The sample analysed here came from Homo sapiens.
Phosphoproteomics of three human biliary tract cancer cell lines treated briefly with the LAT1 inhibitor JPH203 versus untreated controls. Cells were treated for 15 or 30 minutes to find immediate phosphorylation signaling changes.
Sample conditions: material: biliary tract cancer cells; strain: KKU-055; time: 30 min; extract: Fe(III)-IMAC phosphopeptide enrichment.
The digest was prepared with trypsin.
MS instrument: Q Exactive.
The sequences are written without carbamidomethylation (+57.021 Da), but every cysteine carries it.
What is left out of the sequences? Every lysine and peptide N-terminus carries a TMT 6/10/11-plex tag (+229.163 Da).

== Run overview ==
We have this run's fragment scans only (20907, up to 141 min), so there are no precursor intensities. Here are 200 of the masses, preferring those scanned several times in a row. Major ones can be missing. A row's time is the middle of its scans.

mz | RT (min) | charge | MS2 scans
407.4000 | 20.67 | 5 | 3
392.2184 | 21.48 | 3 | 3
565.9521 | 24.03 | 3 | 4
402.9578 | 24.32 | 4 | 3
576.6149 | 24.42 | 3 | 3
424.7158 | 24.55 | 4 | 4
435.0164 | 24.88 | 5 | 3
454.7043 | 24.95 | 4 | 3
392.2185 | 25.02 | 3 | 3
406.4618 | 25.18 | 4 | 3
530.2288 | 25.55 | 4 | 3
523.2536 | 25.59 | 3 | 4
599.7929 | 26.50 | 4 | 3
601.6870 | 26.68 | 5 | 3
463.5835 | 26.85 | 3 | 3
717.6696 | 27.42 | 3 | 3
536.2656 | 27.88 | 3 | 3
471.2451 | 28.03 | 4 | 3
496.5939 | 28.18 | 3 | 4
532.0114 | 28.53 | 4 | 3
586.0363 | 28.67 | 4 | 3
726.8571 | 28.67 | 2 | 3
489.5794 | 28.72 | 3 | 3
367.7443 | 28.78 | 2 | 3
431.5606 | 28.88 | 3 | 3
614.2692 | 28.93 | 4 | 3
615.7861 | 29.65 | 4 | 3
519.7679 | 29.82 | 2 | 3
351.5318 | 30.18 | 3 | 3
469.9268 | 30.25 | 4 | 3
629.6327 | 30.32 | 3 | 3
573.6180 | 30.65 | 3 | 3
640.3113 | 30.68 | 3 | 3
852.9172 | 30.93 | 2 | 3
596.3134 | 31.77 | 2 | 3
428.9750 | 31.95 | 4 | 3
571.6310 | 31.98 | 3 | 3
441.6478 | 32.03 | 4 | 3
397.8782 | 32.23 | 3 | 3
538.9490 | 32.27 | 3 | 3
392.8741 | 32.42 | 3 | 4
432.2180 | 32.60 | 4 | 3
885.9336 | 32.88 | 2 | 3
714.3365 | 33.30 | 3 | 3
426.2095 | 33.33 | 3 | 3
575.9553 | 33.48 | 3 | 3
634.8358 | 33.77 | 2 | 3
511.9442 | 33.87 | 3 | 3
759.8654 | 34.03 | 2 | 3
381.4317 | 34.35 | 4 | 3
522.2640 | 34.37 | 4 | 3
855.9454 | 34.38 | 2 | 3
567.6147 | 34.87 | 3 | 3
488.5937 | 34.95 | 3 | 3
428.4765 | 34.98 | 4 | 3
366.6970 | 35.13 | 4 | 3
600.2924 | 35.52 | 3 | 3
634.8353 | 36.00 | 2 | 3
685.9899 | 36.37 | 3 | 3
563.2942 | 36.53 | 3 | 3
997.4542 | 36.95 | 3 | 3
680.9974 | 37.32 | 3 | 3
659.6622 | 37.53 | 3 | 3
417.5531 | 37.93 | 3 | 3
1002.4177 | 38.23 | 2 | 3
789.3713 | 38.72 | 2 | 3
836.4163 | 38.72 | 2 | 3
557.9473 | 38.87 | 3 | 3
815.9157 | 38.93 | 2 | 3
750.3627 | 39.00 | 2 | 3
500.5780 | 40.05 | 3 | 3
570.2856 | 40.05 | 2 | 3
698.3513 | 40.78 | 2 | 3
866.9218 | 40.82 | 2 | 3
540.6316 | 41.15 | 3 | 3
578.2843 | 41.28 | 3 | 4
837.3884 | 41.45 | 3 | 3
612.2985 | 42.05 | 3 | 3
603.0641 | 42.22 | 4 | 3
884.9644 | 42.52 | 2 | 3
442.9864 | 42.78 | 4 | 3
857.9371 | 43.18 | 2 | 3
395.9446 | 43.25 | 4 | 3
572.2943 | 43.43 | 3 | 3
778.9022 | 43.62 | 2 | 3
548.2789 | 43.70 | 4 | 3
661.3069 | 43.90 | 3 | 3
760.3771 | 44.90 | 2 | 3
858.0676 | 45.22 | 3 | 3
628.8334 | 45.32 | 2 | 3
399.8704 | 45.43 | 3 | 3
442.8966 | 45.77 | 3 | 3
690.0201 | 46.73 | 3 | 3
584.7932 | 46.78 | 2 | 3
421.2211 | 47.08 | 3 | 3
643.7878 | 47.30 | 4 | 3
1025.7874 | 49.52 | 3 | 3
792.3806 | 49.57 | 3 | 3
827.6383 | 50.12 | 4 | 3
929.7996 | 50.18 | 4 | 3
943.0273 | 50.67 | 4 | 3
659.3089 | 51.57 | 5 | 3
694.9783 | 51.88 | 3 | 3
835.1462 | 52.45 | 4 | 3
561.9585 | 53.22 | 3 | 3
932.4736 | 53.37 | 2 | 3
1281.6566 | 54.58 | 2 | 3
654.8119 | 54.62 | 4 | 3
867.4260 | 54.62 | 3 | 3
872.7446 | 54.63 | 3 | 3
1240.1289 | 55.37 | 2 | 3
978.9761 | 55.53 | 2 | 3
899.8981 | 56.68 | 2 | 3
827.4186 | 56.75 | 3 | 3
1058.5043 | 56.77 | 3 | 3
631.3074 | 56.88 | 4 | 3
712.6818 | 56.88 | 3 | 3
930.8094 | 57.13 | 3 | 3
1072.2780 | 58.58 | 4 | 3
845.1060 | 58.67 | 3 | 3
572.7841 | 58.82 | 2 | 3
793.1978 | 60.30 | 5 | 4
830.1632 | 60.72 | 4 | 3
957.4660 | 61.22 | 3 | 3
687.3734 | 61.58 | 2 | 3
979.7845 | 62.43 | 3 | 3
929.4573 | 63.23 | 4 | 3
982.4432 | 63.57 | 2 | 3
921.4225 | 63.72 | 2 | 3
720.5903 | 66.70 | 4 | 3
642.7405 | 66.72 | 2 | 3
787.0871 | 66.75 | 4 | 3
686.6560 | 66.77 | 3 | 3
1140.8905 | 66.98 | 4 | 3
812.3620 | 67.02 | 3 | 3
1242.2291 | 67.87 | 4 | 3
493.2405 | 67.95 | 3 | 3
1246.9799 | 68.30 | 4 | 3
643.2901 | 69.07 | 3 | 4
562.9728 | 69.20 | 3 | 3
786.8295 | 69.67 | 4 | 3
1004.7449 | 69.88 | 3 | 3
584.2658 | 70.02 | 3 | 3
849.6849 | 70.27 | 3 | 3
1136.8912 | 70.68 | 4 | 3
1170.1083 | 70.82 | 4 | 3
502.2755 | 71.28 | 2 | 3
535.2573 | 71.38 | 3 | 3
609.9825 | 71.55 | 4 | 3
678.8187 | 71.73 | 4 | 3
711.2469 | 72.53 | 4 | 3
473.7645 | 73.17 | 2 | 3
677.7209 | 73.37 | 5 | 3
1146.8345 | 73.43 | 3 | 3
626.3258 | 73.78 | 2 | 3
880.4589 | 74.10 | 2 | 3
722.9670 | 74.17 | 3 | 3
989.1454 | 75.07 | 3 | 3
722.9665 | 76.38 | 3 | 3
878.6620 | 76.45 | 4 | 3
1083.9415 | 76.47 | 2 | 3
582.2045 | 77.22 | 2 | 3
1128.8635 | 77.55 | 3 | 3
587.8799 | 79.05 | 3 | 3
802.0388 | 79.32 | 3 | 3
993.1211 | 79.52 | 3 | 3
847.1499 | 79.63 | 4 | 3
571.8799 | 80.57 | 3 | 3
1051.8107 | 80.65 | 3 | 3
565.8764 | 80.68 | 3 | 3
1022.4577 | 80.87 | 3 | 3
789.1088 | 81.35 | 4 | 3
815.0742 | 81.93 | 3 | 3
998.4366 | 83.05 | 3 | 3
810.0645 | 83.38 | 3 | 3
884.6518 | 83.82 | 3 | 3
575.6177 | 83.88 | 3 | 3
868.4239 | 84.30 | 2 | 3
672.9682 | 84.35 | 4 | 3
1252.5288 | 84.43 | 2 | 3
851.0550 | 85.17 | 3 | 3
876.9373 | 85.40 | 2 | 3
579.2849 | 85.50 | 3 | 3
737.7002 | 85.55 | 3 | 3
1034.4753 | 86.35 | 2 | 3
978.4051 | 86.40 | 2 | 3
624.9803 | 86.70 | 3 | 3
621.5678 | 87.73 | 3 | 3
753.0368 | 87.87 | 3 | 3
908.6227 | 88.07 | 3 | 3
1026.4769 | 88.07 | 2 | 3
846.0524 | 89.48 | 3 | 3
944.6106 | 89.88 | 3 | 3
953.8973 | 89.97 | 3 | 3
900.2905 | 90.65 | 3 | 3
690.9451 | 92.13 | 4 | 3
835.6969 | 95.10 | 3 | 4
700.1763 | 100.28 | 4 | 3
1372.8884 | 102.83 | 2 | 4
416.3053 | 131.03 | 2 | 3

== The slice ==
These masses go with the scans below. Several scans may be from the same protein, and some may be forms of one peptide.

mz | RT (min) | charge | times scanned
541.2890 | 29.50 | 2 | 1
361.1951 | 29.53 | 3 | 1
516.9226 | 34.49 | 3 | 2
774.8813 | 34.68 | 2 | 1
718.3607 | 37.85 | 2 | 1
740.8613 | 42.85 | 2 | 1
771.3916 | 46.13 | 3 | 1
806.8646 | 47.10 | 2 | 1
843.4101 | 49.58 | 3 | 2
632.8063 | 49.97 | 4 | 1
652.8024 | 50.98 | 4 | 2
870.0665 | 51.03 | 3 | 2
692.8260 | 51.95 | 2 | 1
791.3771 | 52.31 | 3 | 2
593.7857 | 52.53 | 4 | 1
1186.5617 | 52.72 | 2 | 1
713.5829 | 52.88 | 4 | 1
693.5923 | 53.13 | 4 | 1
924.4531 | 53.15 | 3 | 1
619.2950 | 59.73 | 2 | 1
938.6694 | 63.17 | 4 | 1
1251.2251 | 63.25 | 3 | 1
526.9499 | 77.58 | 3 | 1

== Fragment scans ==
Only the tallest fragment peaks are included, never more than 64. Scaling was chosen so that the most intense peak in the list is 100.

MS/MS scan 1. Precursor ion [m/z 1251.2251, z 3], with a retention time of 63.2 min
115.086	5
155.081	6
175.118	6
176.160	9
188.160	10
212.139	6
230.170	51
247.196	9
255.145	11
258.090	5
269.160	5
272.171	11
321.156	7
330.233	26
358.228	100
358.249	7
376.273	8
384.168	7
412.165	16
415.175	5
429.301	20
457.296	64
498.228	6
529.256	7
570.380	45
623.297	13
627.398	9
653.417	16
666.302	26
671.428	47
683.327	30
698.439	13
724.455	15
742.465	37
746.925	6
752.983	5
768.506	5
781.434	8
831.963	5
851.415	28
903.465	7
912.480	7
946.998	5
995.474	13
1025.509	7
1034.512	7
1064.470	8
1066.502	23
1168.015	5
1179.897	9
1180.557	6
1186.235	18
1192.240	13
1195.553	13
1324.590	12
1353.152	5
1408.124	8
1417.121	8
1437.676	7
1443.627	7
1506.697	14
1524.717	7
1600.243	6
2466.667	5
Interpreted peaks:
| m/z | ion |
|---|---|
| 358.228 | b1+ |
| 457.296 | b2+ |
| 230.170 | tag ion |
| 671.428 | b4+ |
| 570.380 | b3+ |
| 742.465 | b5+ |
| 683.327 | y6+ |
| 851.415 | y8+ |
| 330.233 | a1+ |
| 666.302 | y6-NH3+ |
| 1066.502 | y11+ |
| 429.301 | a2+ |
| 412.165 | int. PGPC |
| 653.417 | b4-H2O+ |
| 724.455 | b5-H2O+ |
| 1506.697 | y15-H3PO4+ |
| 1195.553 | y12+ |
| 995.474 | y10+ |
| 1324.590 | y13+ |
| 255.145 | y2-NH3+ |
| 272.171 | y2+ |
| 781.434 | b14-H3PO4++ |
| 903.465 | b16-H3PO4++ |
| 529.256 | y4+ |
| 1025.509 | b18-H3PO4++ |
| 1437.676 | y14+ |
| 175.118 | y1+ |
| 155.081 | int. PG |
| 258.090 | int. PC |
| 1168.015 | y22-H3PO4++ |
| 415.175 | y3-NH3+ |
Candidate peptides:
* QVLTAPGS[Phospho]AGQPRSEDEDS[Phospho]LEEAGSPAPGPCPR: 80%
* QVLTAPGSAGQPRS[Phospho]EDEDS[Phospho]LEEAGSPAPGPCPR: 20%
Positional isomers that this scan does not fully resolve.

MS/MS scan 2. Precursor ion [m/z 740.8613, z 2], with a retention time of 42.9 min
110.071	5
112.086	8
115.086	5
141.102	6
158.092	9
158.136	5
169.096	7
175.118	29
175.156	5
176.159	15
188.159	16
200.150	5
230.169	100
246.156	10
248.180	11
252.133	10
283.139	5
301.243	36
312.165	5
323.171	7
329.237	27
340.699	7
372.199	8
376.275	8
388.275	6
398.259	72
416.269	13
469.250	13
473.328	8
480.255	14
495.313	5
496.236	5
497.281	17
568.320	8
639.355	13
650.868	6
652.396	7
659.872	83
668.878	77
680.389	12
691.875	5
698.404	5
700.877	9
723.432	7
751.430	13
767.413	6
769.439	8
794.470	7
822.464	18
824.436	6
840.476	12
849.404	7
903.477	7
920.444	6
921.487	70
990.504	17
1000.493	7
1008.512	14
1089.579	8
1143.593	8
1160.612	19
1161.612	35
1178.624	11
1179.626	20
Interpreted peaks:
| m/z | ion |
|---|---|
| 230.169 | tag ion |
| 398.259 | b2-H3PO4+ |
| 921.487 | y10-CH4SO+ |
| 301.243 | a1+ |
| 175.118 | y1+ |
| 329.237 | b1+ |
| 822.464 | b7-H3PO4+ |
| 497.281 | y5-CH4SO+ |
| 751.430 | b6-H3PO4+ |
| 639.355 | y7-CH4SO+ |
| 680.389 | b5-H3PO4+ |
| 246.156 | y2+ |
| 158.092 | y1-NH3+ |
| 568.320 | y6-CH4SO+ |
| 112.086 | imm R-NH3 |
| 849.404 | b6+ |
| 824.436 | y9-CH4SO+ |
| 767.413 | y8-CH4SO+ |
| 920.444 | b7+ |
| 495.313 | b3-H3PO4+ |
| 691.875 | precursor-H3PO4++ |
| 283.139 | int. PGQ |
| 496.236 | b2+ |
Candidate peptides:
* VS[Phospho]PGQAAPAM[Oxidation]AR: 99%

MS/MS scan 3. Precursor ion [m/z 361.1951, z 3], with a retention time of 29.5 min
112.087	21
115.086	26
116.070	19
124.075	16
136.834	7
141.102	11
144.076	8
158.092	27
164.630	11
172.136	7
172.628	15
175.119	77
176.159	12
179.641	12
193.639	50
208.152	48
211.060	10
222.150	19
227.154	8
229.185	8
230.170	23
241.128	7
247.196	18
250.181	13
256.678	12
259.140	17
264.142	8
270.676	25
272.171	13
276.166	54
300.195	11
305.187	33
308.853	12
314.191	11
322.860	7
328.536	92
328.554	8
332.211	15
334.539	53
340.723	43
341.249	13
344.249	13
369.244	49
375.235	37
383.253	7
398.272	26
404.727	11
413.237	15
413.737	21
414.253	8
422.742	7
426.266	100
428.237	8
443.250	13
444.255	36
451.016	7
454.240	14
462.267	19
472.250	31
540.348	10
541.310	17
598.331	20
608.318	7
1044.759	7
Interpreted peaks:
| m/z | ion |
|---|---|
| 426.266 | b2-NH3+ |
| 328.536 | precursor-H3PO4+++ |
| 175.119 | y1+ |
| 276.166 | y2+ |
| 193.639 | b1++ |
| 375.235 | y3+ |
| 444.255 | y4-H3PO4+ |
| 305.187 | b4-H3PO4++ |
| 158.092 | y1-NH3+ |
| 270.676 | b3++ |
| 230.170 | tag ion |
| 112.087 | imm R-NH3 |
| 598.331 | y6-H3PO4+ |
| 222.150 | b2++ |
| 541.310 | y5-H3PO4+ |
| 259.140 | y2-NH3+ |
| 540.348 | b3+ |
Candidate peptides:
* RGPS[Phospho]VTR: 99%

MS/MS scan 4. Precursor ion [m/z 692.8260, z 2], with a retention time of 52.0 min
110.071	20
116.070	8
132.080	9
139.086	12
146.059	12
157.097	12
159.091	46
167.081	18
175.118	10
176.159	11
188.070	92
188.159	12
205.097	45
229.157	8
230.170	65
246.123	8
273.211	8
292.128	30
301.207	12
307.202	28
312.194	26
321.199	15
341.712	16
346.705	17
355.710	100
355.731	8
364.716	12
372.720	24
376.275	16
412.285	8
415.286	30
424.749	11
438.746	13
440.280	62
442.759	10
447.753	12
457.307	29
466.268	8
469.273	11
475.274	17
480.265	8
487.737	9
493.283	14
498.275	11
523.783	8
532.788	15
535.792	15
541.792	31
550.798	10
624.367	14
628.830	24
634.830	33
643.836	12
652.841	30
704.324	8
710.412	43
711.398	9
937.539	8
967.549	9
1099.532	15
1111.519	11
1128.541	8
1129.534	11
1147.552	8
Interpreted peaks:
| m/z | ion |
|---|---|
| 355.710 | b5-H3PO4++ |
| 230.170 | tag ion |
| 440.280 | b2-NH3+ |
| 159.091 | imm W |
| 205.097 | y1+ |
| 710.412 | b5-H3PO4+ |
| 541.792 | b9-H3PO4++ |
| 292.128 | y2+ |
| 457.307 | b2+ |
| 624.367 | b4-NH3+ |
| 643.836 | precursor-H3PO4++ |
| 447.753 | b7-H3PO4++ |
| 301.207 | b1+ |
| 498.275 | b8-H3PO4++ |
| 487.737 | b7-H2O++ |
| 273.211 | a1+ |
Candidate peptides:
* ARPSS[Phospho]PSTSW: 75%
* ARPS[Phospho]SPSTSW: 15%
* ARPSSPS[Phospho]TSW: 5%
Positional isomers that this scan does not fully resolve.

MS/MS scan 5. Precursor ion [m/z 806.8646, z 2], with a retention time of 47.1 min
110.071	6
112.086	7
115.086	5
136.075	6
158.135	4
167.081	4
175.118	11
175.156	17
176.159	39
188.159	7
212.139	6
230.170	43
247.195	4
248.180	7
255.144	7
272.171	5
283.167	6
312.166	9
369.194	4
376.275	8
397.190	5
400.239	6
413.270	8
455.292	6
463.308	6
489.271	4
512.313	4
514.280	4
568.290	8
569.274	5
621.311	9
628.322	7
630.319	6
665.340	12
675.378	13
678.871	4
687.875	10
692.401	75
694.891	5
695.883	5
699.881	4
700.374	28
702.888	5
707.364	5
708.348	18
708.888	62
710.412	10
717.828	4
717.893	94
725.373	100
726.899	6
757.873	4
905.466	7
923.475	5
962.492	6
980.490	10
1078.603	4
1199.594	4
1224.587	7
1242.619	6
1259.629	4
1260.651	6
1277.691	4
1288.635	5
Interpreted peaks:
| m/z | ion |
|---|---|
| 725.373 | y7+ |
| 230.170 | tag ion |
| 708.348 | y7-NH3+ |
| 175.118 | y1+ |
| 312.166 | y3-NH3+ |
| 905.466 | y9-H3PO4+ |
| 255.144 | y2-NH3+ |
| 112.086 | imm R-NH3 |
| 628.322 | y6+ |
| 455.292 | b2-H3PO4+ |
| 962.492 | y10-H3PO4+ |
| 272.171 | y2+ |
| 397.190 | int. PPAM |
| 512.313 | b3-H3PO4+ |
| 757.873 | precursor-H3PO4++ |
Candidate peptides:
* S[Phospho]RGPT[Phospho]PPAMGPR: 99%

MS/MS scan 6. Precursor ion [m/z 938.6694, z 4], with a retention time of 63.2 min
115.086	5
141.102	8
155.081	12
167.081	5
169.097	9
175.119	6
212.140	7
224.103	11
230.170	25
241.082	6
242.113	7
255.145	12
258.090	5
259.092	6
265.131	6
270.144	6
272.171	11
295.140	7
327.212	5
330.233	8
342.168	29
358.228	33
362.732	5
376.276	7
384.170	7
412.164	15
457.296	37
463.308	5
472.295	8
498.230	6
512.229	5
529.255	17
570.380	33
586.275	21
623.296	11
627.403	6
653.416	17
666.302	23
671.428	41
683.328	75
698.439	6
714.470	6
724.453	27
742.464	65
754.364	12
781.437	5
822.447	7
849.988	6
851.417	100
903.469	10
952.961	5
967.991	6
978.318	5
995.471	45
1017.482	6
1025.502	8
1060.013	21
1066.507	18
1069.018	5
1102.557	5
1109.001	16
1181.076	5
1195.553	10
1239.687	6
Interpreted peaks:
| m/z | ion |
|---|---|
| 851.417 | y8+ |
| 683.328 | y6+ |
| 742.464 | b5+ |
| 995.471 | y10+ |
| 671.428 | b4+ |
| 457.296 | b2+ |
| 358.228 | b1+ |
| 570.380 | b3+ |
| 342.168 | y6++ |
| 724.453 | b5-H2O+ |
| 230.170 | tag ion |
| 666.302 | y6-NH3+ |
| 586.275 | y5+ |
| 1066.507 | y11+ |
| 653.416 | b4-H2O+ |
| 529.255 | y4+ |
| 1109.001 | b19-H3PO4++ |
| 412.164 | int. PGPC |
| 155.081 | int. PG |
| 754.364 | y7+ |
| 255.145 | y2-NH3+ |
| 224.103 | int. PGS-H2O |
| 272.171 | y2+ |
| 1195.553 | y12+ |
| 903.469 | b16-H3PO4++ |
| 169.097 | int. AP |
| 141.102 | int. AP-CO |
| 330.233 | a1+ |
| 1025.502 | b18-H3PO4++ |
| 242.113 | int. PGS |
| 270.144 | int. TAP |
| 714.470 | a5+ |
| 175.119 | y1+ |
| 265.131 | y4++ |
| 259.092 | int. EE |
| 498.230 | int. PGSAGQ |
| 241.082 | int. EE-H2O |
| 967.991 | b17-H3PO4++ |
| 1239.687 | b11+ |
| 781.437 | b14-H3PO4++ |
| 258.090 | int. PC |
| 512.229 | y4-NH3+ |
Candidate peptides:
* QVLTAPGSAGQPRS[Phospho]EDEDS[Phospho]LEEAGSPAPGPCPR: 80%
* QVLTAPGS[Phospho]AGQPRSEDEDS[Phospho]LEEAGSPAPGPCPR: 15%
Positional isomers that this scan does not fully resolve.

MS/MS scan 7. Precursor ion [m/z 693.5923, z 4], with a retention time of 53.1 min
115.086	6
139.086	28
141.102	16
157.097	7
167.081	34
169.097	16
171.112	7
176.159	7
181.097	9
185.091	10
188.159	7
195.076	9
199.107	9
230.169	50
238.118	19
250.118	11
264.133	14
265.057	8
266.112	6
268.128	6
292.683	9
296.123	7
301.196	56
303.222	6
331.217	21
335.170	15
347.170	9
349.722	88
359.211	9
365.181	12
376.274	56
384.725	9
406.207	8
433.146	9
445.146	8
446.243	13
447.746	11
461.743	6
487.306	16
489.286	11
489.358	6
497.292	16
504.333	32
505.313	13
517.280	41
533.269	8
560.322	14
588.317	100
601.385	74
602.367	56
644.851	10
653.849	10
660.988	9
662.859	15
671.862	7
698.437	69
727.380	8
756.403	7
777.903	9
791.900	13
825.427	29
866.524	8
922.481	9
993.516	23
Interpreted peaks:
| m/z | ion |
|---|---|
| 588.317 | b4+ |
| 349.722 | y4++ |
| 601.385 | y3+ |
| 698.437 | y4+ |
| 376.274 | y1+ |
| 301.196 | y3++ |
| 230.169 | tag ion |
| 517.280 | b3+ |
| 167.081 | int. PS-H2O |
| 504.333 | y2+ |
| 825.427 | b7-H3PO4+ |
| 993.516 | b9-H3PO4+ |
| 331.217 | a1+ |
| 169.097 | int. AP |
| 141.102 | int. AP-CO |
| 487.306 | y2-NH3+ |
| 560.322 | a4+ |
| 446.243 | b2+ |
| 489.286 | a3+ |
| 185.091 | int. PS |
| 359.211 | b1+ |
| 199.107 | int. PT |
| 922.481 | b8-H3PO4+ |
| 433.146 | int. PAS[Phospho]P |
| 181.097 | int. PT-H2O |
| 292.683 | y3-NH3++ |
| 265.057 | int. S[Phospho]P |
| 866.524 | y6+ |
| 171.112 | int. PT-CO |
| 157.097 | int. PS-CO |
| 756.403 | b6+ |
Candidate peptides:
* ESAAPAS[Phospho]PAPS[Phospho]PAPSPTPAPPQK: 55%
* ESAAPAS[Phospho]PAPSPAPS[Phospho]PTPAPPQK: 30%
* ESAAPAS[Phospho]PAPSPAPSPT[Phospho]PAPPQK: 10%
Positional isomers that this scan does not fully resolve.

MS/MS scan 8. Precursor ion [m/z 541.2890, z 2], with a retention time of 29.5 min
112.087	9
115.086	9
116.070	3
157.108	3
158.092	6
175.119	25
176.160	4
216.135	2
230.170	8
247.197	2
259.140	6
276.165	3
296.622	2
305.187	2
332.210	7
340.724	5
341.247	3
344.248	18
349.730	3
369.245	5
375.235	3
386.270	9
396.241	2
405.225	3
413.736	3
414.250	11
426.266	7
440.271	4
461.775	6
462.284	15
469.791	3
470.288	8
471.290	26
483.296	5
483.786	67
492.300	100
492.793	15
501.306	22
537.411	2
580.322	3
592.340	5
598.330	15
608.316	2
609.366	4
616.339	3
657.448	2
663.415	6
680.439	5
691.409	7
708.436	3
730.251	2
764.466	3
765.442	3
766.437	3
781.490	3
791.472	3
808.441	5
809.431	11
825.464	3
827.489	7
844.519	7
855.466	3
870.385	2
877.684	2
Same neutral mass as scan 3, in a different charge state and at about the same time. Recurring here: that scan's y1+, y2+ and y3+.
Interpreted peaks:
| m/z | ion |
|---|---|
| 492.300 | precursor-H3PO4++ |
| 175.119 | y1+ |
| 598.330 | y6-H3PO4+ |
| 386.270 | b1+ |
| 112.087 | imm R-NH3 |
| 230.170 | tag ion |
| 426.266 | b2-NH3+ |
| 158.092 | y1-NH3+ |
| 259.140 | y2-NH3+ |
| 609.366 | b4-H3PO4+ |
| 157.108 | y1-H2O+ |
| 276.165 | y2+ |
| 375.235 | y3+ |
| 708.436 | b5-H3PO4+ |
| 305.187 | b4-H3PO4++ |
Candidate peptides:
* RGPS[Phospho]VTR: 95%

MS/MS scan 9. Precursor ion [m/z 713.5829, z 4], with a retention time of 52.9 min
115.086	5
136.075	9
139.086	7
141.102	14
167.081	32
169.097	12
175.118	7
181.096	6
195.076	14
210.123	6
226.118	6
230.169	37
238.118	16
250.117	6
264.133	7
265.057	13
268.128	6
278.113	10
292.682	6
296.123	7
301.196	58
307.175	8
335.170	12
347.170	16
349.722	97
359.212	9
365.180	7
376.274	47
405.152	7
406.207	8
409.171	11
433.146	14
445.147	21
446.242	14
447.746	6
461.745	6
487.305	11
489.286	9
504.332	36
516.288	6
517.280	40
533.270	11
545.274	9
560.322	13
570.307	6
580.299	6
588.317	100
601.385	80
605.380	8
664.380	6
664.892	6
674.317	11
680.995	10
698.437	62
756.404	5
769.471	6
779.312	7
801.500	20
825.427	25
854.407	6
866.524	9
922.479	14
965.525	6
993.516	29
Interpreted peaks:
| m/z | ion |
|---|---|
| 588.317 | b4+ |
| 349.722 | y4++ |
| 601.385 | y3+ |
| 698.437 | y4+ |
| 301.196 | y3++ |
| 376.274 | y1+ |
| 517.280 | b3+ |
| 230.169 | tag ion |
| 504.332 | y2+ |
| 993.516 | b9-H3PO4+ |
| 825.427 | b7-H3PO4+ |
| 446.242 | b2+ |
| 141.102 | int. AP-CO |
| 922.479 | b8-H3PO4+ |
| 433.146 | int. PAS[Phospho]P |
| 560.322 | a4+ |
| 265.057 | int. S[Phospho]P |
| 169.097 | int. AP |
| 487.305 | y2-NH3+ |
| 359.212 | b1+ |
| 489.286 | a3+ |
| 866.524 | y6+ |
| 570.307 | b4-H2O+ |
| 292.682 | y3-NH3++ |
| 226.118 | int. PQ |
| 769.471 | y5+ |
| 756.404 | b6+ |
Candidate peptides:
* ESAAPAS[Phospho]PAPS[Phospho]PAPS[Phospho]PTPAPPQK: 60%
* ESAAPAS[Phospho]PAPS[Phospho]PAPSPT[Phospho]PAPPQK: 20%
* ESAAPAS[Phospho]PAPSPAPS[Phospho]PT[Phospho]PAPPQK: 15%
Positional isomers that this scan does not fully resolve.

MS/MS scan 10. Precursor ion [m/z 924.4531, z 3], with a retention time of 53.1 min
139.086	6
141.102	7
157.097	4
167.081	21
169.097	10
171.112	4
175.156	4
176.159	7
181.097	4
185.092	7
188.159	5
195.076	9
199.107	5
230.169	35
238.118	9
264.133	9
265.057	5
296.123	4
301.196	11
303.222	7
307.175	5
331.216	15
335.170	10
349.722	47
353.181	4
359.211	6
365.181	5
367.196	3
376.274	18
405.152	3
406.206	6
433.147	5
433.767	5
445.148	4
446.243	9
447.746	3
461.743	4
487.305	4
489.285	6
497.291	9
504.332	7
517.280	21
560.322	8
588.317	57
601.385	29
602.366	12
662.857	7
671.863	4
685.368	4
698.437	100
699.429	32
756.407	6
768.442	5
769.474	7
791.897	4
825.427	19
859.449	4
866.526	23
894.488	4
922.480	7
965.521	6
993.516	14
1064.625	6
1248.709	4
Interpreted peaks:
| m/z | ion |
|---|---|
| 698.437 | y4+ |
| 588.317 | b4+ |
| 349.722 | y4++ |
| 230.169 | tag ion |
| 601.385 | y3+ |
| 866.526 | y6+ |
| 517.280 | b3+ |
| 167.081 | int. PS-H2O |
| 825.427 | b7-H3PO4+ |
| 376.274 | y1+ |
| 331.216 | a1+ |
| 993.516 | b9-H3PO4+ |
| 301.196 | y3++ |
| 169.097 | int. AP |
| 446.243 | b2+ |
| 560.322 | a4+ |
| 504.332 | y2+ |
| 922.480 | b8-H3PO4+ |
| 141.102 | int. AP-CO |
| 769.474 | y5+ |
| 185.092 | int. PS |
| 489.285 | a3+ |
| 1064.625 | y8+ |
| 359.211 | b1+ |
| 756.407 | b6+ |
| 199.107 | int. PT |
| 265.057 | int. S[Phospho]P |
| 433.767 | y6++ |
| 433.147 | int. PAS[Phospho]P |
| 157.097 | int. PS-CO |
| 171.112 | int. PT-CO |
| 487.305 | y2-NH3+ |
| 685.368 | b5+ |
| 181.097 | int. PT-H2O |
| 1248.709 | y10+ |
| 353.181 | int. PAPS |
| 367.196 | int. PTPA |
Candidate peptides:
* ESAAPAS[Phospho]PAPS[Phospho]PAPSPTPAPPQK: 90%
* ESAAPAS[Phospho]PAPSPAPS[Phospho]PTPAPPQK: 5%
Positional isomers that this scan does not fully resolve.

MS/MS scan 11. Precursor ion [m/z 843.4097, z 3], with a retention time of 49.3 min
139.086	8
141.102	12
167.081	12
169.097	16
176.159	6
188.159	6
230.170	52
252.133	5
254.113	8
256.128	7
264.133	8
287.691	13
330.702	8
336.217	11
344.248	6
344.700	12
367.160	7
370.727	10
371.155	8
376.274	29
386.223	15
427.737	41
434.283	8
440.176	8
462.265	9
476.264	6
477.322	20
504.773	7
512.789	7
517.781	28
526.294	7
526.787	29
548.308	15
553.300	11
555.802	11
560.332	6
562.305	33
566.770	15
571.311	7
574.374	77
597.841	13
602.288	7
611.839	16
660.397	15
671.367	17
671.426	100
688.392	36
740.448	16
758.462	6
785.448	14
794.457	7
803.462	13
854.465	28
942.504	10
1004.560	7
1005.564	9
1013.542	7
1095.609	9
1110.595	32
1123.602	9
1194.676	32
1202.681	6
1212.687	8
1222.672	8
Interpreted peaks:
| m/z | ion |
|---|---|
| 671.426 | y4+ |
| 574.374 | y3+ |
| 230.170 | tag ion |
| 427.737 | b6-H3PO4++ |
| 688.392 | b4+ |
| 562.305 | b9-H3PO4++ |
| 1110.595 | y9-H3PO4+ |
| 376.274 | y1+ |
| 526.787 | b8-H3PO4++ |
| 854.465 | b6-H3PO4+ |
| 477.322 | y2+ |
| 671.367 | b4-NH3+ |
| 169.097 | int. PA |
| 611.839 | b10-H3PO4++ |
| 740.448 | y5-H3PO4+ |
| 660.397 | a4+ |
| 566.770 | b8-H2O++ |
| 785.448 | b5+ |
| 287.691 | y3++ |
| 141.102 | int. PA-CO |
| 344.700 | b4++ |
| 555.802 | y9-H3PO4++ |
| 336.217 | y4++ |
| 942.504 | y7-H3PO4+ |
| 370.727 | y5-H3PO4++ |
| 1123.602 | b9-H3PO4+ |
| 371.155 | int. PASD |
| 1222.672 | b10-H3PO4+ |
| 602.288 | b9-H2O++ |
| 1013.542 | y8-H3PO4+ |
| 256.128 | int. PAS |
| 560.332 | b3+ |
| 476.264 | b7-H3PO4++ |
Candidate peptides:
* RSSQPS[Phospho]PTAVPASDS[Phospho]PPTK: 85%
* RSSQPS[Phospho]PTAVPAS[Phospho]DSPPTK: 15%
Positional isomers that this scan does not fully resolve.

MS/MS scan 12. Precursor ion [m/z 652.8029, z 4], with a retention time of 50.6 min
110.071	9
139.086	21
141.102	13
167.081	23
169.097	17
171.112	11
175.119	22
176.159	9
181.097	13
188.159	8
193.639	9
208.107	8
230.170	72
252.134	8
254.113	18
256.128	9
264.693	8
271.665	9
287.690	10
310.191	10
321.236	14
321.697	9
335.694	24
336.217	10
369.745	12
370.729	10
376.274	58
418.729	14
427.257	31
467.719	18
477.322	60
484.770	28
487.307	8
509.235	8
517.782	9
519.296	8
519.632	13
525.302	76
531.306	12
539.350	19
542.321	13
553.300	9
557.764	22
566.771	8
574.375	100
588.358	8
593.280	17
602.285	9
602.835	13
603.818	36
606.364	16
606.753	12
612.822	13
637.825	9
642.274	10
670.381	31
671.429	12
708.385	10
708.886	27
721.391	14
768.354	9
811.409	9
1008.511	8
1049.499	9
Interpreted peaks:
| m/z | ion |
|---|---|
| 574.375 | y3+ |
| 230.170 | tag ion |
| 477.322 | y2+ |
| 376.274 | y1+ |
| 670.381 | b4-H3PO4+ |
| 335.694 | b4-H3PO4++ |
| 467.719 | b6-H3PO4++ |
| 542.321 | b3-H3PO4+ |
| 671.429 | y4+ |
| 606.753 | b8-H2O++ |
| 287.690 | y3++ |
| 336.217 | y4++ |
| 370.729 | y5-H3PO4++ |
| 642.274 | b9-H2O++ |
| 602.285 | b9-H3PO4++ |
| 193.639 | b1++ |
| 768.354 | b4+ |
| 271.665 | b3-H3PO4++ |
| 256.128 | int. PAS |
| 566.771 | b8-H3PO4++ |
Candidate peptides:
* RSS[Phospho]QPS[Phospho]PTAVPASDS[Phospho]PPTK: 45%
* RS[Phospho]SQPS[Phospho]PTAVPASDS[Phospho]PPTK: 35%
* RSS[Phospho]QPS[Phospho]PT[Phospho]AVPASDSPPTK: 5%
* RS[Phospho]SQPS[Phospho]PT[Phospho]AVPASDSPPTK: 5%
Positional isomers that this scan does not fully resolve.

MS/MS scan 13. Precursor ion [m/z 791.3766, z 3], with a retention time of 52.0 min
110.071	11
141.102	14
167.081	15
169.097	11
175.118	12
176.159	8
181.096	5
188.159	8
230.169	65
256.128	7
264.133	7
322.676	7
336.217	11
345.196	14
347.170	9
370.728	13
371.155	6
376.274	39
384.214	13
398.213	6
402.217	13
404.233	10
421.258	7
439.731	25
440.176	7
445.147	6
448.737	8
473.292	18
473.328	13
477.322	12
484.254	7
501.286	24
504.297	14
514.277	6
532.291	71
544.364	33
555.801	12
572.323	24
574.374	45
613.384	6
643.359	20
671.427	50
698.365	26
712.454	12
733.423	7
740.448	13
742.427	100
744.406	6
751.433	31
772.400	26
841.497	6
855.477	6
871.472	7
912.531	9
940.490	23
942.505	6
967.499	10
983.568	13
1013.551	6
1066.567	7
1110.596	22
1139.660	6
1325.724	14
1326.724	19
Against scan 11, this peptide measures about 156.10 Da lighter. The peaks in common include that scan's y1+, y2+, y3+, y4+ and y4++. Moved by the same mass: that scan's b3+ to 404.233 (b2+ here), b4+ to 532.291 (b3+ here).
Interpreted peaks:
| m/z | ion |
|---|---|
| 532.291 | b3+ |
| 230.169 | tag ion |
| 671.427 | y4+ |
| 574.374 | y3+ |
| 376.274 | y1+ |
| 698.365 | b5-H3PO4+ |
| 1110.596 | y9-H3PO4+ |
| 504.297 | a3+ |
| 370.728 | y5-H3PO4++ |
| 740.448 | y5-H3PO4+ |
| 477.322 | y2+ |
| 555.801 | y9-H3PO4++ |
| 336.217 | y4++ |
| 967.499 | b8-H3PO4+ |
| 404.233 | b2+ |
| 1066.567 | b9-H3PO4+ |
| 256.128 | int. PAS |
| 855.477 | y6-H3PO4+ |
| 514.277 | b3-H2O+ |
| 942.505 | y7-H3PO4+ |
| 1013.551 | y8-H3PO4+ |
| 371.155 | int. PASD |
Candidate peptides:
* SSQPS[Phospho]PTAVPASDS[Phospho]PPTK: 98%

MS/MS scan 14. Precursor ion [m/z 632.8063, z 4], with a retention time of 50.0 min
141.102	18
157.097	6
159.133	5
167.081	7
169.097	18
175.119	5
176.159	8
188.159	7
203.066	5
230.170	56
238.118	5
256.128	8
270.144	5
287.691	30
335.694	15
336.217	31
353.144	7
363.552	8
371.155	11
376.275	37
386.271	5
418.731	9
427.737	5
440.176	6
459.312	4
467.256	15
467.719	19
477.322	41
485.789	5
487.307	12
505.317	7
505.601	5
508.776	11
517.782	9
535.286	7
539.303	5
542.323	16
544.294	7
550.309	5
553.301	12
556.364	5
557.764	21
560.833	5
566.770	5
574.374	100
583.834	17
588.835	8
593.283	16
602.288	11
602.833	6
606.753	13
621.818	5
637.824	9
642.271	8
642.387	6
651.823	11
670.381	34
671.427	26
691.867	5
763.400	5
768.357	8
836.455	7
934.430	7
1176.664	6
Interpreted peaks:
| m/z | ion |
|---|---|
| 574.374 | y3+ |
| 230.170 | tag ion |
| 477.322 | y2+ |
| 376.275 | y1+ |
| 670.381 | b4-H3PO4+ |
| 336.217 | y4++ |
| 287.691 | y3++ |
| 671.427 | y4+ |
| 467.719 | b6-H3PO4++ |
| 169.097 | int. PA |
| 141.102 | int. PA-CO |
| 542.323 | b3-H3PO4+ |
| 335.694 | b4-H3PO4++ |
| 606.753 | b8-H2O++ |
| 651.823 | b10-H3PO4++ |
| 602.288 | b9-H3PO4++ |
| 371.155 | int. PASD |
| 256.128 | int. PAS |
| 642.271 | b9-H2O++ |
| 768.357 | b4+ |
| 934.430 | b6-H3PO4+ |
| 386.271 | b1+ |
| 238.118 | int. PAS-H2O |
| 270.144 | int. PTA |
| 566.770 | b8-H3PO4++ |
| 203.066 | int. SD |
| 691.867 | y12-NH3++ |
| 556.364 | y3-H2O+ |
| 459.312 | y2-H2O+ |
Candidate peptides:
* RSS[Phospho]QPS[Phospho]PTAVPASDSPPTK: 50%
* RS[Phospho]SQPS[Phospho]PTAVPASDSPPTK: 40%
Positional isomers that this scan does not fully resolve.

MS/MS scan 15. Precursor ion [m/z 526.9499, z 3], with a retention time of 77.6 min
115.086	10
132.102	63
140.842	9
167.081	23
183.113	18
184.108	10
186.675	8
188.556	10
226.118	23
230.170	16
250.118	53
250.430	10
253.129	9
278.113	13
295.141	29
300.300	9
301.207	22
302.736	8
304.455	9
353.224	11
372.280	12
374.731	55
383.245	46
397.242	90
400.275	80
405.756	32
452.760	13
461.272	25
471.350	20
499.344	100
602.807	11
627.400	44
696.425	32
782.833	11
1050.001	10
Interpreted peaks:
| m/z | ion |
|---|---|
| 499.344 | b3+ |
| 400.275 | b2+ |
| 132.102 | y1+ |
| 627.400 | b4+ |
| 696.425 | b5-H3PO4+ |
| 301.207 | b1+ |
| 471.350 | a3+ |
| 230.170 | tag ion |
| 372.280 | a2+ |
Candidate peptides:
* AVVQS[Phospho]PQVTEVL: 99%

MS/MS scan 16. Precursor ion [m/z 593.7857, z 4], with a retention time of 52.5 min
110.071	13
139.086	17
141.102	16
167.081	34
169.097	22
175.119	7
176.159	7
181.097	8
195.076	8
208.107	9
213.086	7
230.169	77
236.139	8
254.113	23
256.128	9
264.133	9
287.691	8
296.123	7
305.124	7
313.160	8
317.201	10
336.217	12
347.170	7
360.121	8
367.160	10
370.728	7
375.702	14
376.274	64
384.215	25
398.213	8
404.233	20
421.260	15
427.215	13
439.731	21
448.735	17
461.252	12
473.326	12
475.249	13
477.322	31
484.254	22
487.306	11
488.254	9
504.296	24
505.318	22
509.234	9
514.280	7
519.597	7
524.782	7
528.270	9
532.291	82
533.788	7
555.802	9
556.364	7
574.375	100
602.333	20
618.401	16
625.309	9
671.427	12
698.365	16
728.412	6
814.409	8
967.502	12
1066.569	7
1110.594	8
Same neutral mass as scan 13, in a different charge state. Recurring here: scan 13's b2+, b3+, y1+, y2+, y3+, y4+ and y4++.
Interpreted peaks:
| m/z | ion |
|---|---|
| 574.375 | y3+ |
| 532.291 | b3+ |
| 230.169 | tag ion |
| 376.274 | y1+ |
| 477.322 | y2+ |
| 504.296 | a3+ |
| 169.097 | int. PA |
| 404.233 | b2+ |
| 698.365 | b5-H3PO4+ |
| 141.102 | int. PA-CO |
| 336.217 | y4++ |
| 671.427 | y4+ |
| 967.502 | b8-H3PO4+ |
| 317.201 | b1+ |
| 256.128 | int. PAS |
| 555.802 | y9-H3PO4++ |
| 1110.594 | y9-H3PO4+ |
| 287.691 | y3++ |
| 514.280 | b3-H2O+ |
| 1066.569 | b9-H3PO4+ |
| 556.364 | y3-H2O+ |
| 370.728 | y5-H3PO4++ |
Candidate peptides:
* SSQPS[Phospho]PTAVPASDS[Phospho]PPTK: 90%

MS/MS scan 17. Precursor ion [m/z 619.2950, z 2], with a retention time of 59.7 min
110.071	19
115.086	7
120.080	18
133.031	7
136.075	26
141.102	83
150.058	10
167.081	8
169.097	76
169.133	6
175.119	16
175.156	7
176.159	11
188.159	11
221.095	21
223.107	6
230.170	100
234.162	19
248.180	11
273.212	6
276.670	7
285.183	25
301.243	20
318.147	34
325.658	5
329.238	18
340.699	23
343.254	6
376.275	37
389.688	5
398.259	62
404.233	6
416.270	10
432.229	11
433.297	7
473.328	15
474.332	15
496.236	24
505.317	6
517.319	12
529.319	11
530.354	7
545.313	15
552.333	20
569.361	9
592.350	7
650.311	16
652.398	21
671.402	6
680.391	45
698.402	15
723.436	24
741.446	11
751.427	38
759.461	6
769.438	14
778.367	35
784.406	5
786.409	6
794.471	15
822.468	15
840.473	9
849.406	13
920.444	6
Relative to scan 2, the neutral mass is about 243.13 Da lighter. Shared peaks include scan 2's b1+, b2+, b6+ and b7+.
Interpreted peaks:
| m/z | ion |
|---|---|
| 230.170 | tag ion |
| 398.259 | b2-H3PO4+ |
| 680.391 | b5-H3PO4+ |
| 751.427 | b6-H3PO4+ |
| 778.367 | b5+ |
| 318.147 | y3+ |
| 496.236 | b2+ |
| 221.095 | y2+ |
| 552.333 | b4-H3PO4+ |
| 301.243 | a1+ |
| 329.238 | b1+ |
| 650.311 | b4+ |
| 822.468 | b7-H3PO4+ |
| 849.406 | b6+ |
| 150.058 | y1+ |
| 920.444 | b7+ |
Candidate peptides:
* VS[Phospho]PGQAAPAM: 99%

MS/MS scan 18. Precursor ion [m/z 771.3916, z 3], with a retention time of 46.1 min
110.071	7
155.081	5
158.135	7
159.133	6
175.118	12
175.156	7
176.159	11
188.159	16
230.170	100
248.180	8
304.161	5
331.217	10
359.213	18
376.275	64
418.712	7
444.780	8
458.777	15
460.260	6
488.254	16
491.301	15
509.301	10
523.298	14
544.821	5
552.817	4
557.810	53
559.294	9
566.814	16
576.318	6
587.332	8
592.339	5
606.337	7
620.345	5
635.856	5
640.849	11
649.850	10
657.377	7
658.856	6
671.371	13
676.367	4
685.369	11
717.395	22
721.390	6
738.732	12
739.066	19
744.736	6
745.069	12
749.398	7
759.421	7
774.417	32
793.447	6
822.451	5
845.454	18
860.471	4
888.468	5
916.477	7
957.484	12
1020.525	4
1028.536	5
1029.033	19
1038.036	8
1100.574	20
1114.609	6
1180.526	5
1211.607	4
Interpreted peaks:
| m/z | ion |
|---|---|
| 230.170 | tag ion |
| 376.275 | y1+ |
| 557.810 | b6-H3PO4++ |
| 774.417 | y5+ |
| 717.395 | y4+ |
| 1100.574 | y9+ |
| 739.066 | precursor-H3PO4+++ isotope |
| 359.213 | b1+ |
| 845.454 | y6+ |
| 488.254 | b2+ |
| 491.301 | y2+ |
| 458.777 | b4++ |
| 523.298 | b5++ |
| 738.732 | precursor-H3PO4+++ |
| 685.369 | b9-H3PO4++ |
| 331.217 | a1+ |
| 649.850 | b8-H3PO4++ |
| 559.294 | b3+ |
| 749.398 | b11-H3PO4++ |
| 606.337 | b7-H3PO4++ |
| 1114.609 | b6-H3PO4+ |
| 460.260 | a2+ |
| 155.081 | int. GP |
| 620.345 | y3+ |
Candidate peptides:
* EEAKES[Phospho]PSAAGPEDK: 99%

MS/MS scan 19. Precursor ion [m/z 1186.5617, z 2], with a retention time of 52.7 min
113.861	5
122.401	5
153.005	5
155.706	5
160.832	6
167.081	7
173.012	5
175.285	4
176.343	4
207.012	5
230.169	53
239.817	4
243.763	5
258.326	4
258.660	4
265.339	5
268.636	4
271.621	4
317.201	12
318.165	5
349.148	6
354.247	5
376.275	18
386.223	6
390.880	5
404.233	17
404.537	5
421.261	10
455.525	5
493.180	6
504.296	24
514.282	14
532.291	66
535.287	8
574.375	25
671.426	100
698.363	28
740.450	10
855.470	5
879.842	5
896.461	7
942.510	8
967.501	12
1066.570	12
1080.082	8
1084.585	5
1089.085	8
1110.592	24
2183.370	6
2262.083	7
The same neutral mass as scan 13, at another charge. Shared peaks include that scan's b2+, b3+, y1+, y3+ and y4+.
Interpreted peaks:
| m/z | ion |
|---|---|
| 671.426 | y4+ |
| 532.291 | b3+ |
| 230.169 | tag ion |
| 698.363 | b5-H3PO4+ |
| 574.375 | y3+ |
| 1110.592 | y9-H3PO4+ |
| 504.296 | a3+ |
| 376.275 | y1+ |
| 404.233 | b2+ |
| 514.282 | b3-H2O+ |
| 1066.570 | b9-H3PO4+ |
| 967.501 | b8-H3PO4+ |
| 317.201 | b1+ |
| 740.450 | y5-H3PO4+ |
| 942.510 | y7-H3PO4+ |
| 896.461 | b7-H3PO4+ |
| 386.223 | b2-H2O+ |
| 855.470 | y6-H3PO4+ |
Candidate peptides:
* SSQPS[Phospho]PTAVPASDS[Phospho]PPTK: 90%
* SSQPSPT[Phospho]AVPASDS[Phospho]PPTK: 10%
Positional isomers that this scan does not fully resolve.

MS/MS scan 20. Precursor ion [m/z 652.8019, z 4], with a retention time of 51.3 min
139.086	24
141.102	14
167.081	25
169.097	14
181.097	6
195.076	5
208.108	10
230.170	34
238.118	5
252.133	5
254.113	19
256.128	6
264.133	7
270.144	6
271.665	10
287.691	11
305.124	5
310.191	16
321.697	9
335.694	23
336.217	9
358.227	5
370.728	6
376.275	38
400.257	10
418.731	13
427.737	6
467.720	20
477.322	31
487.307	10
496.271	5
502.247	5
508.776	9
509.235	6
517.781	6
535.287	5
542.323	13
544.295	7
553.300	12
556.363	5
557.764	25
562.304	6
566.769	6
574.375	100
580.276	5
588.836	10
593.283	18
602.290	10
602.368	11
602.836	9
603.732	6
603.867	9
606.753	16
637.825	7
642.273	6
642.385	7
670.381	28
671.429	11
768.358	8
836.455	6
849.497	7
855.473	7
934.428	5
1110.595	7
Compared with scan 11, the neutral mass is about 79.97 Da heavier. Recurring here: that scan's y1+, y2+, y3+, y3++, y4+ and y4++. Shifted by that mass: scan 11's b4+ to 768.358.
Interpreted peaks:
| m/z | ion |
|---|---|
| 574.375 | y3+ |
| 376.275 | y1+ |
| 230.170 | tag ion |
| 477.322 | y2+ |
| 670.381 | b4-H3PO4+ |
| 335.694 | b4-H3PO4++ |
| 467.720 | b6-H3PO4++ |
| 606.753 | b8-H2O++ |
| 169.097 | int. PA |
| 141.102 | int. PA-CO |
| 542.323 | b3-H3PO4+ |
| 287.691 | y3++ |
| 671.429 | y4+ |
| 602.290 | b9-H3PO4++ |
| 271.665 | b3-H3PO4++ |
| 336.217 | y4++ |
| 768.358 | b4+ |
| 1110.595 | y9-H3PO4+ |
| 855.473 | y6-H3PO4+ |
| 566.769 | b8-H3PO4++ |
| 270.144 | int. PTA |
| 256.128 | int. PAS |
| 370.728 | y5-H3PO4++ |
| 642.273 | b9-H2O++ |
| 252.133 | int. PTA-H2O |
| 556.363 | y3-H2O+ |
| 238.118 | int. PAS-H2O |
| 934.428 | b6-H3PO4+ |
Candidate peptides:
* RSS[Phospho]QPS[Phospho]PTAVPASDS[Phospho]PPTK: 55%
* RS[Phospho]SQPS[Phospho]PTAVPASDS[Phospho]PPTK: 35%
Positional isomers that this scan does not fully resolve.

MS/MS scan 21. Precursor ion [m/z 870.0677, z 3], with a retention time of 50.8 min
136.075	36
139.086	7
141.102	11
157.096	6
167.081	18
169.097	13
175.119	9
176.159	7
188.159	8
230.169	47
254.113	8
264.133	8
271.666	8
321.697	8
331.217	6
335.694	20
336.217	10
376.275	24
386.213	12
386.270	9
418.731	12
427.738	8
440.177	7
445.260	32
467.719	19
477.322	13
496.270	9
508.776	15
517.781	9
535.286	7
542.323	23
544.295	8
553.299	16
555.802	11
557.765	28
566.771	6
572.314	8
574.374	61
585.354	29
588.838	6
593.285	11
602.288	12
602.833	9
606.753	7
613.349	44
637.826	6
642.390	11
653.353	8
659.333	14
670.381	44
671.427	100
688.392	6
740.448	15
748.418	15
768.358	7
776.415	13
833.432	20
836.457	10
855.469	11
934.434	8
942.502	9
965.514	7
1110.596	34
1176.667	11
Compared with scan 11, the neutral mass is about 79.97 Da heavier. The peaks in common include that scan's y1+, y2+, y3+, y4+ and y4++. Moved by the same mass: that scan's b4+ to 768.358.
Interpreted peaks:
| m/z | ion |
|---|---|
| 671.427 | y4+ |
| 574.374 | y3+ |
| 230.169 | tag ion |
| 670.381 | b4-H3PO4+ |
| 1110.596 | y9-H3PO4+ |
| 376.275 | y1+ |
| 542.323 | b3-H3PO4+ |
| 335.694 | b4-H3PO4++ |
| 467.719 | b6-H3PO4++ |
| 740.448 | y5-H3PO4+ |
| 169.097 | int. PA |
| 477.322 | y2+ |
| 602.288 | b9-H3PO4++ |
| 141.102 | int. PA-CO |
| 855.469 | y6-H3PO4+ |
| 555.802 | y9-H3PO4++ |
| 336.217 | y4++ |
| 942.502 | y7-H3PO4+ |
| 386.270 | b1+ |
| 934.434 | b6-H3PO4+ |
| 271.666 | b3-H3PO4++ |
| 606.753 | b8-H2O++ |
| 768.358 | b4+ |
| 566.771 | b8-H3PO4++ |
Candidate peptides:
* RSS[Phospho]QPS[Phospho]PTAVPASDS[Phospho]PPTK: 55%
* RS[Phospho]SQPS[Phospho]PTAVPASDS[Phospho]PPTK: 40%
Positional isomers that this scan does not fully resolve.

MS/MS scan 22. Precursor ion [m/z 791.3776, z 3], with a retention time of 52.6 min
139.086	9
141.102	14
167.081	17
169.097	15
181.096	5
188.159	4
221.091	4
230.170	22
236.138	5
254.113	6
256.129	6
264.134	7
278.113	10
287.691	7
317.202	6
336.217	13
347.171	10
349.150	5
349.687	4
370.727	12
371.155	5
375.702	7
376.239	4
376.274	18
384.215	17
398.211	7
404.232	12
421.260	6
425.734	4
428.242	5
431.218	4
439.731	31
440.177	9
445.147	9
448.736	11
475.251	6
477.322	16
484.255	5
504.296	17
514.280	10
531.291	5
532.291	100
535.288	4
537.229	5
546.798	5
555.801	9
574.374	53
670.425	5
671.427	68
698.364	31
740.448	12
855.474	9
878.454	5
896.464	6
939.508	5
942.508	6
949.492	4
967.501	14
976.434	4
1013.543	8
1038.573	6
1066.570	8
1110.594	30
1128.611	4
Same neutral mass as scan 19, in a different charge state and at about the same time. The peaks in common include scan 19's b1+, b2+, b3+, y1+, y3+ and y4+.
Interpreted peaks:
| m/z | ion |
|---|---|
| 532.291 | b3+ |
| 671.427 | y4+ |
| 574.374 | y3+ |
| 698.364 | b5-H3PO4+ |
| 1110.594 | y9-H3PO4+ |
| 230.170 | tag ion |
| 376.274 | y1+ |
| 504.296 | a3+ |
| 477.322 | y2+ |
| 169.097 | int. PA |
| 141.102 | int. PA-CO |
| 967.501 | b8-H3PO4+ |
| 336.217 | y4++ |
| 740.448 | y5-H3PO4+ |
| 370.727 | y5-H3PO4++ |
| 404.232 | b2+ |
| 514.280 | b3-H2O+ |
| 555.801 | y9-H3PO4++ |
| 855.474 | y6-H3PO4+ |
| 1066.570 | b9-H3PO4+ |
| 1013.543 | y8-H3PO4+ |
| 287.691 | y3++ |
| 256.129 | int. PAS |
| 317.202 | b1+ |
| 896.464 | b7-H3PO4+ |
| 942.508 | y7-H3PO4+ |
| 428.242 | y6-H3PO4++ |
| 371.155 | int. PASD |
| 976.434 | b7-H2O+ |
| 376.239 | a2+ |
Candidate peptides:
* SSQPS[Phospho]PTAVPASDS[Phospho]PPTK: 99%

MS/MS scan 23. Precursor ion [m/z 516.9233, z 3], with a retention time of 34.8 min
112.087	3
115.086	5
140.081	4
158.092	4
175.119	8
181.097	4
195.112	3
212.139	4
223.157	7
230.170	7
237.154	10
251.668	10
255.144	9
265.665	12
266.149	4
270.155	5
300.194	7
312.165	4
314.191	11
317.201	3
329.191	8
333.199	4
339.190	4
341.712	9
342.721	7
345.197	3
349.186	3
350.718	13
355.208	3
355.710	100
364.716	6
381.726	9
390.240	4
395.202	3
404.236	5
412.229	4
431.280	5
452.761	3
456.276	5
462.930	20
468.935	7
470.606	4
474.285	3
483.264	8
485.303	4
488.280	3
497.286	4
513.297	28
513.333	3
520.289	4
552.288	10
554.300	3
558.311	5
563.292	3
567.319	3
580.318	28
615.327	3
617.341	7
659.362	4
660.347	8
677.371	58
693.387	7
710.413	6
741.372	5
Interpreted peaks:
| m/z | ion |
|---|---|
| 355.710 | b5-H3PO4++ |
| 677.371 | y7-CH4SO+ |
| 513.297 | b3-NH3+ |
| 580.318 | y6-CH4SO+ |
| 265.665 | b3++ |
| 314.191 | b4++ |
| 237.154 | b2++ |
| 255.144 | y2-NH3+ |
| 329.191 | y3+ |
| 175.119 | y1+ |
| 483.264 | y5-CH4SO+ |
| 230.170 | tag ion |
| 710.413 | b5-H3PO4+ |
| 741.372 | y7+ |
| 456.276 | b2-NH3+ |
| 404.236 | b6-H3PO4++ |
| 412.229 | y4-CH4SO+ |
| 312.165 | y3-NH3+ |
| 266.149 | int. PPA |
| 158.092 | y1-NH3+ |
| 488.280 | b8-H3PO4++ |
| 452.761 | b7-H3PO4++ |
| 112.087 | imm R-NH3 |
| 317.201 | b1+ |
| 195.112 | int. PP |
Candidate peptides:
* SRGPT[Phospho]PPAM[Oxidation]GPR: 99%

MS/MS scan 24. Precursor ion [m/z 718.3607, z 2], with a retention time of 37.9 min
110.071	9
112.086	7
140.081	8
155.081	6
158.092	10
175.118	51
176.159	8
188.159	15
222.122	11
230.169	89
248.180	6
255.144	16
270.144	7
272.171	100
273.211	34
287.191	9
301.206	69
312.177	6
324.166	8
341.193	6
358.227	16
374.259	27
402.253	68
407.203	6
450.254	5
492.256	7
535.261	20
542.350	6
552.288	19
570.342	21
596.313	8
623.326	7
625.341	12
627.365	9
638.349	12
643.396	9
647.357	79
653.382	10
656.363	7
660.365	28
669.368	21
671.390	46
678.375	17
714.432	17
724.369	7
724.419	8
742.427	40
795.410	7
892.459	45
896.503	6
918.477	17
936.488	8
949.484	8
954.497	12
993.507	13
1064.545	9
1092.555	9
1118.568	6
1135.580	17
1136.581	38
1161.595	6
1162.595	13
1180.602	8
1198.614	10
Interpreted peaks:
| m/z | ion |
|---|---|
| 272.171 | y2+ |
| 230.169 | tag ion |
| 301.206 | b1+ |
| 402.253 | b2+ |
| 175.118 | y1+ |
| 671.390 | b5+ |
| 742.427 | b6+ |
| 273.211 | a1+ |
| 374.259 | a2+ |
| 570.342 | b4+ |
| 669.368 | precursor-H3PO4++ |
| 714.432 | a6+ |
| 255.144 | y2-NH3+ |
| 158.092 | y1-NH3+ |
| 653.382 | b5-H2O+ |
| 643.396 | a5+ |
| 936.488 | y10-H3PO4+ |
| 596.313 | y6-H3PO4+ |
| 724.419 | b6-H2O+ |
| 112.086 | imm R-NH3 |
| 270.144 | int. TPA |
| 155.081 | int. PG |
| 896.503 | b8+ |
| 341.193 | y3-H3PO4+ |
| 542.350 | a4+ |
Candidate peptides:
* ATPATAPGTS[Phospho]PR: 98%

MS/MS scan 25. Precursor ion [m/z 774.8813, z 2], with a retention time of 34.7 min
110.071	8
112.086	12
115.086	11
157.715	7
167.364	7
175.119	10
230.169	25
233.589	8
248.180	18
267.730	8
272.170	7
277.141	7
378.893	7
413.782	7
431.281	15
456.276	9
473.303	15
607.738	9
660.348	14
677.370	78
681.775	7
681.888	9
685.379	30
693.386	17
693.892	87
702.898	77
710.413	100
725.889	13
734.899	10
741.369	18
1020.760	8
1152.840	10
Interpreted peaks:
| m/z | ion |
|---|---|
| 710.413 | b5-H3PO4+ |
| 677.370 | y7-CH4SO+ |
| 230.169 | tag ion |
| 741.369 | y7+ |
| 473.303 | b2+ |
| 725.889 | precursor-H3PO4++ |
| 112.086 | imm R-NH3 |
| 175.119 | y1+ |
| 456.276 | b2-NH3+ |
| 272.170 | y2+ |
Candidate peptides:
* SRGPT[Phospho]PPAM[Oxidation]GPR: 90%

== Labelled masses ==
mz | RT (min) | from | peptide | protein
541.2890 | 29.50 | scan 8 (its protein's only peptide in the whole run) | RGPS[Phospho]VTR | CLCN2 (rests on one peptide)
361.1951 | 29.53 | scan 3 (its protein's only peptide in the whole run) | RGPS[Phospho]VTR | CLCN2 (rests on one peptide)
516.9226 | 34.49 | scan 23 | SRGPT[Phospho]PPAM[Oxidation]GPR | MAP7D1
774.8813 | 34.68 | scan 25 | SRGPT[Phospho]PPAM[Oxidation]GPR | MAP7D1
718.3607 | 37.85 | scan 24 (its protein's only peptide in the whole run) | ATPATAPGTS[Phospho]PR | AGAP3 (rests on one peptide)
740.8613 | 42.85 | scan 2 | VS[Phospho]PGQAAPAM[Oxidation]AR | TONSL
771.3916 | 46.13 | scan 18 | EEAKES[Phospho]PSAAGPEDK | MAP7D1
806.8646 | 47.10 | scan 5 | S[Phospho]RGPT[Phospho]PPAMGPR | MAP7D1
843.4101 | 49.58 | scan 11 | RSSQPS[Phospho]PTAVPASDS[Phospho]PPTK (site uncertain) | MAP7D1
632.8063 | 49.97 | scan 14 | RSS[Phospho]QPS[Phospho]PTAVPASDSPPTK (site uncertain) | MAP7D1
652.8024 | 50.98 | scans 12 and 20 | RSS[Phospho]QPS[Phospho]PTAVPASDS[Phospho]PPTK (site uncertain) | MAP7D1
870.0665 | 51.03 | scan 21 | RSS[Phospho]QPS[Phospho]PTAVPASDS[Phospho]PPTK (site uncertain) | MAP7D1
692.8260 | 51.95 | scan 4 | ARPSS[Phospho]PSTSW (site uncertain) | MAP7D1
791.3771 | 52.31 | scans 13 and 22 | SSQPS[Phospho]PTAVPASDS[Phospho]PPTK | MAP7D1
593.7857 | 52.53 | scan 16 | SSQPS[Phospho]PTAVPASDS[Phospho]PPTK | MAP7D1
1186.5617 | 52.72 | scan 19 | SSQPS[Phospho]PTAVPASDS[Phospho]PPTK (site uncertain) | MAP7D1
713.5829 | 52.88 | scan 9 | ESAAPAS[Phospho]PAPS[Phospho]PAPS[Phospho]PTPAPPQK (site uncertain) | MAP7D1
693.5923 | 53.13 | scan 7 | ESAAPAS[Phospho]PAPS[Phospho]PAPSPTPAPPQK (site uncertain) | MAP7D1
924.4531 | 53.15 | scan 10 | ESAAPAS[Phospho]PAPS[Phospho]PAPSPTPAPPQK (site uncertain) | MAP7D1
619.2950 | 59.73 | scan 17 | VS[Phospho]PGQAAPAM | TONSL
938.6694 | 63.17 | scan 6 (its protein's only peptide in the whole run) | QVLTAPGSAGQPRS[Phospho]EDEDS[Phospho]LEEAGSPAPGPCPR (site uncertain) | KLHDC4 (rests on one peptide)
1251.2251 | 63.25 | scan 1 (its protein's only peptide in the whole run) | QVLTAPGS[Phospho]AGQPRSEDEDS[Phospho]LEEAGSPAPGPCPR (site uncertain) | KLHDC4 (rests on one peptide)
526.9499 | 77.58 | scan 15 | AVVQS[Phospho]PQVTEVL | MAP7D1

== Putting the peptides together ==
- Scans 2 and 17: 2 peptides of Tonsoku-like protein (TONSL, Q96HA7). These scans cover residues 718-729 of its 1378 residues.
- Scans 4, 5, 7, 9, 10, 11, 12, 13, 14, 15, 16, 18, 19, 20, 21, 22, 23 and 25: 7 peptides of MAP7 domain-containing protein 1 (MAP7D1, Q3KQU3). These scans cover residues 93-104, 111-129, 465-474, 512-526, 538-560 and 830-841 of its 841 residues.